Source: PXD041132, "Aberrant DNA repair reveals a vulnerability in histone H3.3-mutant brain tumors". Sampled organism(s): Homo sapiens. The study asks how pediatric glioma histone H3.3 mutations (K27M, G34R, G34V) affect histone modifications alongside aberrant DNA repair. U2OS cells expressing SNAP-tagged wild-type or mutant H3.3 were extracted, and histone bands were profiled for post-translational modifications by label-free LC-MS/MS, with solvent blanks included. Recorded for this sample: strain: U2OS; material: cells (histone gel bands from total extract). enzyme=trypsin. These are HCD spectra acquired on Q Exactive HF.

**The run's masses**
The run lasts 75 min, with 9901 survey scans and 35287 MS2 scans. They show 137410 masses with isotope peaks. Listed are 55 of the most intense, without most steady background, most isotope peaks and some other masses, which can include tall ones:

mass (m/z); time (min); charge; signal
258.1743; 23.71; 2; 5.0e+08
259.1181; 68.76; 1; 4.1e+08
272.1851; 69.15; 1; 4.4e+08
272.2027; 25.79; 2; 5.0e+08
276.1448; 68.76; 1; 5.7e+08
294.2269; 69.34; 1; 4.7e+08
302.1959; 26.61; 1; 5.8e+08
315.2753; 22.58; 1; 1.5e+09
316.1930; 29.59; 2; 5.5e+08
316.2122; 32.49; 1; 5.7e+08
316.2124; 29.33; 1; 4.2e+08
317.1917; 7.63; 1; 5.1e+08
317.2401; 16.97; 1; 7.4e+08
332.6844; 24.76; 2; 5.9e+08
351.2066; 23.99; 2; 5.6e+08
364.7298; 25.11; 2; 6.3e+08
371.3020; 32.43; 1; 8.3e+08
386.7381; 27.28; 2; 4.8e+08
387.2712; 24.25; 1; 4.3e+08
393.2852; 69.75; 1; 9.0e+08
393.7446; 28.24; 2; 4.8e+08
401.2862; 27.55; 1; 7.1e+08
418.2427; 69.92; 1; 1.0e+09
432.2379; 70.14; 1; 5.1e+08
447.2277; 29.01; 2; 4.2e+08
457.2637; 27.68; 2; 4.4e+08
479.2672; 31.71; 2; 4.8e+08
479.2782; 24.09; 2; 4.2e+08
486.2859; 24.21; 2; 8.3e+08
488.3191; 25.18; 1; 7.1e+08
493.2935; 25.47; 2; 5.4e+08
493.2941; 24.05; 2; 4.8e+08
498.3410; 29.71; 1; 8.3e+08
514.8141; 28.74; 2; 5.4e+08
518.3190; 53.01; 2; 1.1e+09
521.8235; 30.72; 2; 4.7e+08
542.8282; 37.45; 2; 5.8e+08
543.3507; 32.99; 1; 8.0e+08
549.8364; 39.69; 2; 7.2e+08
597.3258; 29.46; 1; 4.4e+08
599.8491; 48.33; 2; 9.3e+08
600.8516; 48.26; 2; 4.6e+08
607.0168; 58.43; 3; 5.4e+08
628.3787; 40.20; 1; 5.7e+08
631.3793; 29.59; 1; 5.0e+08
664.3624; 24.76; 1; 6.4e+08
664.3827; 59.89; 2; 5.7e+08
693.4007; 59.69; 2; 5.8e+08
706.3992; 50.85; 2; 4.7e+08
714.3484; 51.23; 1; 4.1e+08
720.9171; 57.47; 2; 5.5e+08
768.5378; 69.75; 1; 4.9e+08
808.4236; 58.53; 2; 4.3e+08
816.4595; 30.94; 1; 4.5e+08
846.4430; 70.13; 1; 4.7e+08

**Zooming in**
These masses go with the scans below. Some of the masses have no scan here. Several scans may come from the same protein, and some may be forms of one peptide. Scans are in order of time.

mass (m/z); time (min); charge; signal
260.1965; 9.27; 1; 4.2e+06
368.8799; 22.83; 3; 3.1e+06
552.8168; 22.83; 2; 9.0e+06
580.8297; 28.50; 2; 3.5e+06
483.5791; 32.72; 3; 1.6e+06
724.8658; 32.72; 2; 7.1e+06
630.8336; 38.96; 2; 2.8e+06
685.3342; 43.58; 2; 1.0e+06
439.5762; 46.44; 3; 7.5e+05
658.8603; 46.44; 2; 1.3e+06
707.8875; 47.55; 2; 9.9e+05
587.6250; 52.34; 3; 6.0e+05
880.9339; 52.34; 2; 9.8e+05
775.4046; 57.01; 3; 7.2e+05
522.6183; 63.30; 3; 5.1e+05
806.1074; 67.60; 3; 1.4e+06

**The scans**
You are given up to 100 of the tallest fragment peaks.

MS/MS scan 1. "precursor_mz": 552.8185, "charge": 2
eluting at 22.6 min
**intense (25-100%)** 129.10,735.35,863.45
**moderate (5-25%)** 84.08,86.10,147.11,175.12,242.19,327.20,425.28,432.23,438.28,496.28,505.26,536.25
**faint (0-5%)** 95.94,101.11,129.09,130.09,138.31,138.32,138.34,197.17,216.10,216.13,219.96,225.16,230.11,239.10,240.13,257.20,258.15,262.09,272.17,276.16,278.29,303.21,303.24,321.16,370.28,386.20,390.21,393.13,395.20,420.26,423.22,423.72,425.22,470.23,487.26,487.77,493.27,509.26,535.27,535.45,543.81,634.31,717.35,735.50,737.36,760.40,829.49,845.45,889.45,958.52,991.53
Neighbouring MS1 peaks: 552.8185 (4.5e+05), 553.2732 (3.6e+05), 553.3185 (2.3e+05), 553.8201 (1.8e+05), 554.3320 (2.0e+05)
Best match: LKKTETQEK 0.99
Interpreted peaks: 84.08 K-17 immonium, 86.10 L/I immonium, 101.11 K immonium, 129.10 y1-18, 130.09 y1-17, 147.11 y1, 225.16 b2-17, 230.11 internal TQ, 242.19 b2, 257.20 internal KK, 258.15 y2-18, 276.16 y2, 370.28 b3, 386.20 y3-18, 423.22 y7-18^2, 423.72 y7-17^2, 432.23 y7^2, 487.26 y8-18^2, 487.77 y8-17^2, 496.28 y8^2, 505.26 y4, 543.81 p-18^2, 634.31 y5, 717.35 y6-18, 735.35 y6, 829.49 b7, 845.45 y7-18, 863.45 y7, 958.52 b8, 991.53 y8

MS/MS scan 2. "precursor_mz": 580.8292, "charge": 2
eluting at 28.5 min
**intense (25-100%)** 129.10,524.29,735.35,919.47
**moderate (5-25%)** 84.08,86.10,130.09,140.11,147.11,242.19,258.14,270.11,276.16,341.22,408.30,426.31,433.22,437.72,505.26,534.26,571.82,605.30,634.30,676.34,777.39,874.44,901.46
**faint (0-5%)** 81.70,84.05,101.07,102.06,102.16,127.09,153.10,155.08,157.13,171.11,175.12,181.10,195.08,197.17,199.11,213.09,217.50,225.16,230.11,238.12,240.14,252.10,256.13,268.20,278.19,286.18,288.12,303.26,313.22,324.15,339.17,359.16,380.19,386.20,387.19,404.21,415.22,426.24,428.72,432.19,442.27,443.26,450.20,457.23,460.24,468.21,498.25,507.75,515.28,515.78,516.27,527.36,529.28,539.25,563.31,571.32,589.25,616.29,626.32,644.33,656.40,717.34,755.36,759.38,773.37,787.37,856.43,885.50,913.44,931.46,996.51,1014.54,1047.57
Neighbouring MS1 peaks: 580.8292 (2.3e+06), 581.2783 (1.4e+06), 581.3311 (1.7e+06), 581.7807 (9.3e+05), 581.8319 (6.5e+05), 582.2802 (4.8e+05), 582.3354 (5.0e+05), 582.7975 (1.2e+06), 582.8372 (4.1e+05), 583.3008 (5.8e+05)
Against scan 1, this peptide measures about 56.02 Da heavier. Recurring here: that scan's b2, y1, y2, y4, y5 and y6. Shifted by that mass, divided by the ion's charge: that scan's b3 to 426.31, b7 to 885.50, b8 to 1014.54, y7 to 919.47, y7^2 to 460.24.
Best match: LKK(+56.03)TETQEK 0.90
Interpreted peaks: 84.05 E-18 immonium, 84.08 K-17 immonium, 86.10 L/I immonium, 101.07 Q immonium, 102.06 E immonium, 129.10 y1-18, 130.09 y1-17, 147.11 y1, 225.16 b2-17, 230.11 internal TQ, 242.19 b2, 258.14 y2-18, 276.16 y2, 286.18 internal K(+56.03)T, 313.22 internal KK(+56.03), 359.16 internal ETQ, 386.20 y3-18, 387.19 y3-17, 404.21 y3, 408.30 b3-18, 415.22 internal K(+56.03)TE, 426.31 b3, 460.24 y7^2, 505.26 y4, 515.28 y8-18^2, 515.78 y8-17^2, 516.27 internal K(+56.03)TET, 524.29 y8^2, 527.36 b4, 571.82 p-18^2, 616.29 y5-18, 634.30 y5, 656.40 b5, 717.34 y6-18, 735.35 y6, 885.50 b7, 901.46 y7-18, 919.47 y7, 1014.54 b8, 1047.57 y8

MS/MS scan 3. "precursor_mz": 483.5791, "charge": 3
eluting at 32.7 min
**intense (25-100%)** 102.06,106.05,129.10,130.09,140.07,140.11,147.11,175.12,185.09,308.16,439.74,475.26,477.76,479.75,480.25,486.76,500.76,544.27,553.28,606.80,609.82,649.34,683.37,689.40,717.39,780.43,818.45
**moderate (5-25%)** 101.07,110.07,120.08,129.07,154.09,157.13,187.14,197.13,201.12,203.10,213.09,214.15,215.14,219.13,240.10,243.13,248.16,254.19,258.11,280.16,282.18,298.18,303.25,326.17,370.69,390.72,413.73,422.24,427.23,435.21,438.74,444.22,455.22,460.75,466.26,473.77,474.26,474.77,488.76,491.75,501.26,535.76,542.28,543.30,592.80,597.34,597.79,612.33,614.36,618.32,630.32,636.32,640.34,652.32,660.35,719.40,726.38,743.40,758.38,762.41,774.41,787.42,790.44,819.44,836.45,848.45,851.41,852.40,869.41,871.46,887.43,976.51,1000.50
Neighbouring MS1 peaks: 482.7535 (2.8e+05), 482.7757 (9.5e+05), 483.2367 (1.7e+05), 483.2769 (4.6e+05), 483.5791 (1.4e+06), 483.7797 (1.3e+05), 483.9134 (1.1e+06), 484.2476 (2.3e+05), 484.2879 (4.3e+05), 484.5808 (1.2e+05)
Best match: ETIEQEKRSEIS 0.99
Interpreted peaks: 101.07 Q immonium, 102.06 a1, 106.05 y1, 201.12 y2-18, 203.10 a2, 213.09 b2-18, 219.13 y2, 326.17 b3-18, 435.21 y4, 455.22 b4-18, 479.75 y8-18^2, 480.25 y8-17^2, 488.76 y8^2, 544.27 y9-18^2, 553.28 y9^2, 606.80 b10-18^2, 609.82 y10^2, 660.35 y11^2, 719.40 y6, 848.45 y7, 976.51 y8

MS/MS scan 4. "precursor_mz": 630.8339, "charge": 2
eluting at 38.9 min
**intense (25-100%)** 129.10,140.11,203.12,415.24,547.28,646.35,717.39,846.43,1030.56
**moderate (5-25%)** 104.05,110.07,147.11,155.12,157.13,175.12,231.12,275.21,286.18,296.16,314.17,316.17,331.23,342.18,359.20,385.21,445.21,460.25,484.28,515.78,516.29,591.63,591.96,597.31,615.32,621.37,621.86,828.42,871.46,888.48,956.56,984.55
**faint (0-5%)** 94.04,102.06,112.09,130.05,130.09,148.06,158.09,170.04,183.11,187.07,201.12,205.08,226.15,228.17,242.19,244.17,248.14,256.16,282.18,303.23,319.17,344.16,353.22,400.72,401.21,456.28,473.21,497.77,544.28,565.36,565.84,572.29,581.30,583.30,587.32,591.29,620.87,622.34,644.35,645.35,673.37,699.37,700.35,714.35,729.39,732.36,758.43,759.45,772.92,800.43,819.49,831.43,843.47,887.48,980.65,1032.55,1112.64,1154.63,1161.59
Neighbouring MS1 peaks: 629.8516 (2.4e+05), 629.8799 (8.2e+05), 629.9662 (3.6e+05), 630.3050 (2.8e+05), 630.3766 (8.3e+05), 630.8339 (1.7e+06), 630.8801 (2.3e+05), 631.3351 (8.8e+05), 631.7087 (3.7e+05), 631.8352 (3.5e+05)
Best match: VMK(+56.03)EAVSTPSR 0.90
Interpreted peaks: 102.06 E immonium, 104.05 M immonium, 112.09 R-17 immonium, 158.09 y1-17, 175.12 y1, 203.12 a2, 231.12 b2, 286.18 internal K(+56.03)E-28, 296.16 internal K(+56.03)E-18, 314.17 internal K(+56.03)E, 316.17 internal MK(+56.03), 342.18 y3-17, 359.20 y3, 385.21 internal K(+56.03)EA, 415.24 b3, 445.21 internal MK(+56.03)E, 460.25 y4, 515.78 y9^2, 544.28 b4, 547.28 y5, 572.29 y10-18^2, 581.30 y10^2, 587.32 a5, 597.31 b5-18, 615.32 b5, 646.35 y6, 717.39 y7, 828.42 y8-18, 846.43 y8, 1030.56 y9, 1161.59 y10

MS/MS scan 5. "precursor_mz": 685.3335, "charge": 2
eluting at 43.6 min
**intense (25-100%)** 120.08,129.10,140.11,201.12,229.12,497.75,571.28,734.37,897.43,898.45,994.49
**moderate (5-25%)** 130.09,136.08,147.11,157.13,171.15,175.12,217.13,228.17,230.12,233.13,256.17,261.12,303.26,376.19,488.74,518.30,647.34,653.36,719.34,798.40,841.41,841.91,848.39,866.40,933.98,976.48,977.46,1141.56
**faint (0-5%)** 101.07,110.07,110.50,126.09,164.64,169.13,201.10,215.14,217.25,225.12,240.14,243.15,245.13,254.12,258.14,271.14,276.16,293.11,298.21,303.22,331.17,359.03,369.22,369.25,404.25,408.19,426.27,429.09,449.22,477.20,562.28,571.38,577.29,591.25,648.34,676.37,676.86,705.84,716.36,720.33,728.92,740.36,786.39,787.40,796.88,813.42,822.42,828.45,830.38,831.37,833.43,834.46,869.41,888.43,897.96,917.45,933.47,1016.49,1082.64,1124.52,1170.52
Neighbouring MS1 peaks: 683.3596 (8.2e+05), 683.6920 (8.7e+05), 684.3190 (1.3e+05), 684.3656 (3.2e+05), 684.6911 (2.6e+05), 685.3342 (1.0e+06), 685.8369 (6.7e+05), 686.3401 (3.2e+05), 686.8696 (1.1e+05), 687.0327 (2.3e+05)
Best match: DIFPYSENKEK 0.99
Interpreted peaks: 120.08 F immonium, 129.10 y1-18, 130.09 y1-17, 136.08 Y immonium, 147.11 y1, 201.12 a2, 217.13 internal FP-28, 229.12 b2, 233.13 internal PY-28, 243.15 internal NK, 245.13 internal FP, 258.14 y2-18, 261.12 internal PY, 276.16 y2, 376.19 b3, 404.25 y3, 408.19 internal FPY, 449.22 y7^2, 477.20 internal PYSE, 488.74 y8-18^2, 497.75 y8^2, 518.30 y4, 562.28 y9-18^2, 571.28 y9^2, 647.34 y5, 716.36 y6-18, 719.34 internal PYSENK, 734.37 y6, 897.43 y7, 976.48 y8-18, 977.46 y8-17, 994.49 y8, 1124.52 y9-17, 1141.56 y9

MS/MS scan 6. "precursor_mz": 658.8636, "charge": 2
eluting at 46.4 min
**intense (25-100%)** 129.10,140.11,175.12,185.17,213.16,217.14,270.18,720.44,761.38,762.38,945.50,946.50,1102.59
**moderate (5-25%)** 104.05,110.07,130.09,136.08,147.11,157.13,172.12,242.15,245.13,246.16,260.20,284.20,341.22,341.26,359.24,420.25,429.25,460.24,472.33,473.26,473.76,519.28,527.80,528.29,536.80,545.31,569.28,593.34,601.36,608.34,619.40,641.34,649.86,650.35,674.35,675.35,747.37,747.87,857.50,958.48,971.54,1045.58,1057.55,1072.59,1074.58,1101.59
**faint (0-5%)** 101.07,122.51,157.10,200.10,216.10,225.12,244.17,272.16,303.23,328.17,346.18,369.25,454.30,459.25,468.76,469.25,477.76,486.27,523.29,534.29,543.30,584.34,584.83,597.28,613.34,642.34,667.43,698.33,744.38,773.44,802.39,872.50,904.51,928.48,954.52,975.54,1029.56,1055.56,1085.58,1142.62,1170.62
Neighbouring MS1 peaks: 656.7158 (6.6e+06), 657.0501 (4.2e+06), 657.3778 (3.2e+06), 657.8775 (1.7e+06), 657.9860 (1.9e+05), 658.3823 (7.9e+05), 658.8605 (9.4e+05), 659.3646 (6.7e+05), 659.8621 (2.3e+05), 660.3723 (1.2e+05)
Best match: MLTNHTFIK(+56.03)R 0.90
Interpreted peaks: 104.05 M immonium, 110.07 H immonium, 175.12 y1, 217.14 a2, 245.13 b2, 328.17 b3-18, 346.18 b3, 359.24 y2, 420.25 y6-18^2, 429.25 y6^2, 472.33 y3, 477.76 y7-17^2, 486.27 y7^2, 527.80 y8-18^2, 528.29 y8-17^2, 536.80 y8^2, 569.28 a5, 584.34 y9-18^2, 584.83 y9-17^2, 593.34 y9^2, 597.28 b5, 619.40 y4, 649.86 p-18^2, 650.35 p-17^2, 698.33 b6, 720.44 y5, 857.50 y6, 954.52 y7-17, 958.48 b8, 971.54 y7, 1055.56 y8-17, 1072.59 y8

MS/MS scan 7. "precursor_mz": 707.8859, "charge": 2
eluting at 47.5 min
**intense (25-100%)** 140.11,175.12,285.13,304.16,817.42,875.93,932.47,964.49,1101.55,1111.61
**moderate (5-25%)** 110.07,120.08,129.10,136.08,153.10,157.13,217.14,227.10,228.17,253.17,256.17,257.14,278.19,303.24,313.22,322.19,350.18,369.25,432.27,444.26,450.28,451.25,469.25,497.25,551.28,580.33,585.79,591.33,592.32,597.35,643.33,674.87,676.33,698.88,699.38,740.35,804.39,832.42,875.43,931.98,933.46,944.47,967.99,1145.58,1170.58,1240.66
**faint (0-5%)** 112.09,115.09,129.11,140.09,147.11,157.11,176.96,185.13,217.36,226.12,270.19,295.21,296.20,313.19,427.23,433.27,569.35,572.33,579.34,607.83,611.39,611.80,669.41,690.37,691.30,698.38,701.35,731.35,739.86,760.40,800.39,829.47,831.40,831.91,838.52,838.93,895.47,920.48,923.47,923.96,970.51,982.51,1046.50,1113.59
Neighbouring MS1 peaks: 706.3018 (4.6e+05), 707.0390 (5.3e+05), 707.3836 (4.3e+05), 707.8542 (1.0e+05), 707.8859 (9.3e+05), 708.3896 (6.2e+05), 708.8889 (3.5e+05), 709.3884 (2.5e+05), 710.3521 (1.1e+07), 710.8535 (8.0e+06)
Best match: KK(+56.03)HFPEFPATR with an M+1 precursor 0.75; else something else 0.25
Interpreted peaks: 110.07 H immonium, 112.09 R-17 immonium, 120.08 F immonium, 129.11 R immonium, 157.11 y1-18, 175.12 y1, 295.21 b2-18, 296.20 b2-17, 313.22 b2, 427.23 y4-17, 432.27 b3-18, 444.26 y4, 450.28 b3, 469.25 internal K(+56.03)HF, 551.28 y9^2, 569.35 a4, 579.34 b4-18, 580.33 b4-17, 591.33 y5, 597.35 b4, 643.33 y10^2, 698.38 p-18^2, 698.88 p-17^2, 800.39 y7-17, 817.42 y7, 964.49 y8, 970.51 b7, 1101.55 y9

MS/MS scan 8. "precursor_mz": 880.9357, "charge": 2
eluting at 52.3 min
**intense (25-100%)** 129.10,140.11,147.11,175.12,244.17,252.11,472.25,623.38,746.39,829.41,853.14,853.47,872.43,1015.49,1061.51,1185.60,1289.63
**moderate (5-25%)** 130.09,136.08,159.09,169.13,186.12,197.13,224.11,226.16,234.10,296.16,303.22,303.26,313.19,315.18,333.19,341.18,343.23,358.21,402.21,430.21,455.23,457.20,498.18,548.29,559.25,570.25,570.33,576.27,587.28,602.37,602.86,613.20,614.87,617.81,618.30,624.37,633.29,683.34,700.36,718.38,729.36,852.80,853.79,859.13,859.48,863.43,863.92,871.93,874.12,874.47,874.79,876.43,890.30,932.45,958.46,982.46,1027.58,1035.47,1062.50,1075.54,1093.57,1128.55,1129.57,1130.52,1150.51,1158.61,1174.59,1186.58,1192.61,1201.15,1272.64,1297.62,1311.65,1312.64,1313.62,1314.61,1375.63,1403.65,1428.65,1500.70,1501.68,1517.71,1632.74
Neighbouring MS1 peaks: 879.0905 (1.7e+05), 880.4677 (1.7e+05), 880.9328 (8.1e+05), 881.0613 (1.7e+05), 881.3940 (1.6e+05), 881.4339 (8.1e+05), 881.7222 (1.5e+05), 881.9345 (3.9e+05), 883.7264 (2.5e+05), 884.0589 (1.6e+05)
Best match: KGFNEGLWEIDNNPK 0.99
Interpreted peaks: 129.10 y1-18, 130.09 y1-17, 147.11 y1, 159.09 W immonium, 186.12 b2, 226.16 y2-18, 244.17 y2, 315.18 b3-18, 333.19 b3, 341.18 y3-17, 358.21 y3, 430.21 b4-17, 455.23 y4-17, 457.20 internal IDNN, 472.25 y4, 548.29 a5, 559.25 b5-17, 570.25 y5-17, 576.27 b5, 587.28 y5, 633.29 b6, 683.34 y6-17, 700.36 y6, 729.36 b7-17, 746.39 b7, 829.41 y7, 871.93 p-18^2, 872.43 p-17^2, 932.45 b8, 1015.49 y8, 1061.51 b9, 1128.55 y9, 1174.59 b10, 1185.60 y10, 1289.63 b11, 1297.62 y11-17, 1314.61 y11, 1403.65 b12, 1428.65 y12, 1500.70 b13-17, 1517.71 b13, 1632.74 y14

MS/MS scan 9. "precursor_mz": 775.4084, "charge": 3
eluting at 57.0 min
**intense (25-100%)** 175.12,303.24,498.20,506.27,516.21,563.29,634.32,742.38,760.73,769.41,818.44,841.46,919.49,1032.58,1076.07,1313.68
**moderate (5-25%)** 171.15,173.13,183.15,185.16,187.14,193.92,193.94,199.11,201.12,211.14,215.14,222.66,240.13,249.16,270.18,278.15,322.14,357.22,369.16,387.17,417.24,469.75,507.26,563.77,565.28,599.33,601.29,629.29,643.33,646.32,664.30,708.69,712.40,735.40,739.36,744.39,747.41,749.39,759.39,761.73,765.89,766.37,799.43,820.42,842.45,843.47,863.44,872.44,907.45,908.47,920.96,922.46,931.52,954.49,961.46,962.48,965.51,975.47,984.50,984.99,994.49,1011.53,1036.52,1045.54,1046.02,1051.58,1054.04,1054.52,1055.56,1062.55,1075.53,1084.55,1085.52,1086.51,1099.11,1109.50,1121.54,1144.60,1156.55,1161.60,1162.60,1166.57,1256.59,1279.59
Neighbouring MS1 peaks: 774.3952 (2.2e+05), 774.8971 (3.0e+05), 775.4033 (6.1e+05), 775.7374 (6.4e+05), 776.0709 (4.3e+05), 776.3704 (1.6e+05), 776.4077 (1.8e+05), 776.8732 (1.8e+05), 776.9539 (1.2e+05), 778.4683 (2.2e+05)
Best match: TVRQNLEPLFDSYTSELRR 0.99
Interpreted peaks: 173.13 a2, 175.12 y1, 201.12 b2, 222.66 y3^2, 357.22 b3, 469.75 b8^2, 506.27 y8^2, 563.77 y9^2, 599.33 b5, 712.40 b6, 742.38 y12^2, 744.39 y6-17, 769.41 p-18^3, 841.46 b7, 863.44 y14^2, 907.45 y7-17, 984.50 y16^2, 994.49 y8-17, 1011.53 y8, 1051.58 b9, 1054.04 y17-17^2, 1062.55 y17^2, 1075.53 b18^2, 1109.50 y9-17, 1162.60 p^2, 1256.59 y10-17, 1313.68 b11

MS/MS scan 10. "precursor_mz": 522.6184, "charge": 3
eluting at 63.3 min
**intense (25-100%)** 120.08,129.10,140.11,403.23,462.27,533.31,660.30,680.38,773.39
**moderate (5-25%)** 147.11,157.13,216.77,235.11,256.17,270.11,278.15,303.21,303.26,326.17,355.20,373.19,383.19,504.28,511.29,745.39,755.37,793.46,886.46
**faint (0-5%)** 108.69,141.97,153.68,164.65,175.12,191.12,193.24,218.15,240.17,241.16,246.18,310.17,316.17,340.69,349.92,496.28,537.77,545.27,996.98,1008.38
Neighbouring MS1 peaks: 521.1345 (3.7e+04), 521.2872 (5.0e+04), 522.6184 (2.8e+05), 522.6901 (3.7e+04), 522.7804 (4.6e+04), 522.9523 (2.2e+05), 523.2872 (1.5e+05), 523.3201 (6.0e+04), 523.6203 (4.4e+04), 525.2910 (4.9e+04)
Best match: DFKPGDLIFAK(+56.03)MK 0.90
Interpreted peaks: 120.08 F immonium, 129.10 y1-18, 147.11 y1, 235.11 a2, 256.17 internal AK(+56.03), 270.11 internal PGD, 278.15 y2, 316.17 internal K(+56.03)M, 340.69 y5^2, 373.19 b3-18, 383.19 internal PGDL, 403.23 internal FAK(+56.03), 462.27 y3, 496.28 internal PGDLI, 511.29 y8^2, 533.31 y4, 545.27 b5, 660.30 b6, 680.38 y5, 745.39 a7, 755.37 b7-18, 773.39 b7, 793.46 y6, 886.46 b8

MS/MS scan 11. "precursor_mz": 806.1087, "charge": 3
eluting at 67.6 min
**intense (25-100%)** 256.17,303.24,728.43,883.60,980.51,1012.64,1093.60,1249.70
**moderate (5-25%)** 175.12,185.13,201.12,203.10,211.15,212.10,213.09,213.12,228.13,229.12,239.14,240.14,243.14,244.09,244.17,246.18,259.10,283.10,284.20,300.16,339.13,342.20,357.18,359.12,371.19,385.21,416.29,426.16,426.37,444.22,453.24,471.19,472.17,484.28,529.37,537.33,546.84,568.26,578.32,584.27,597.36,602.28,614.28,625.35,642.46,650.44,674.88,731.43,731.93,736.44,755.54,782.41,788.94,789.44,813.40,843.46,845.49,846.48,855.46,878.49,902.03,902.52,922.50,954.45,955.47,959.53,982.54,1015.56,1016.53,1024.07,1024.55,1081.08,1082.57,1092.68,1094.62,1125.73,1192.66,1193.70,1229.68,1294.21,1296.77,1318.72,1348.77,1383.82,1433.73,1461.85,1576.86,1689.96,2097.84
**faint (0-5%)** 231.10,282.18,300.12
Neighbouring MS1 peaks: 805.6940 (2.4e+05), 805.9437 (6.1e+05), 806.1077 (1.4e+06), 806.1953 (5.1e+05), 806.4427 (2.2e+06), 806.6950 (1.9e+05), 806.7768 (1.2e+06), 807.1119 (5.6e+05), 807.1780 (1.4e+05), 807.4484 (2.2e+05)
Best match: AK(+56.03)DQDILDLVGVLHDPETLLR 0.90
Interpreted peaks: 175.12 y1, 201.12 internal DI-28, 213.09 internal DP, 229.12 internal DI, 239.14 b2-17, 244.09 internal DQ, 256.17 b2, 300.16 internal K(+56.03)D, 342.20 internal DIL, 357.18 internal QDI, 359.12 internal DQD, 371.19 b3, 385.21 internal DLVG, 614.28 b5, 625.35 y11^2, 674.88 y12^2, 728.43 y6, 731.43 y13^2, 731.93 y13^2 13C, 788.94 y14^2, 789.44 y14^2 13C, 843.46 y7, 845.49 y15^2, 902.03 y16^2, 902.52 y16^2 13C, 955.47 b8, 959.53 y17^2, 980.51 y8, 1081.08 y19^2, 1093.60 y9, 1192.66 y10, 1249.70 y11, 1348.77 y12, 1461.85 y13, 1576.86 y14, 1689.96 y15

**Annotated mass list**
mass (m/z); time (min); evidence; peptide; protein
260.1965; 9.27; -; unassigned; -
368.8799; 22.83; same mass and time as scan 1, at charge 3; LKKTETQEK; TMSB10 (or a close relative)
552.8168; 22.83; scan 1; LKKTETQEK; TMSB10 (or a close relative)
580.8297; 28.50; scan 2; LKK(+56.03)TETQEK; TMSB10 (or a close relative)
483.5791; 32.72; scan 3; ETIEQEKRSEIS; TMSB10
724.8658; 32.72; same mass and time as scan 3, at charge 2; ETIEQEKRSEIS; TMSB10
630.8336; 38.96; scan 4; VMK(+56.03)EAVSTPSR; CCDC50
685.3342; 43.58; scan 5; DIFPYSENKEK; PSIP1
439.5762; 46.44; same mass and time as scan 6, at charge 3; MLTNHTFIK(+56.03)R; MAP2K2
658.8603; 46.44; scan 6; MLTNHTFIK(+56.03)R; MAP2K2
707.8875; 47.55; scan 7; KK(+56.03)HFPEFPATR with an M+1 precursor (uncertain); CCDC50, if the peptide is right
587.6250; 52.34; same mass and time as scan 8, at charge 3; KGFNEGLWEIDNNPK; PSIP1
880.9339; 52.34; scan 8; KGFNEGLWEIDNNPK; PSIP1
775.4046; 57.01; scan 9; TVRQNLEPLFDSYTSELRR; KRT75 (or a close relative), a contaminant
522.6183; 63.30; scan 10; DFKPGDLIFAK(+56.03)MK; PSIP1
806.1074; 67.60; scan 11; AK(+56.03)DQDILDLVGVLHDPETLLR; HMBS

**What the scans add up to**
- Scans 1, 2 and 3: 2 peptides of Thymosin beta-10 (TMSB10, P63313). These scans cover residues 18-26 and 33-44 of its 44 residues. 1 of the peptides could also come from a close relative.
- Scans 5, 8 and 10: 3 peptides of PC4 and SFRS1-interacting protein (PSIP1, O75475). These scans cover residues 4-16, 57-67 and 75-89 of its 530 residues.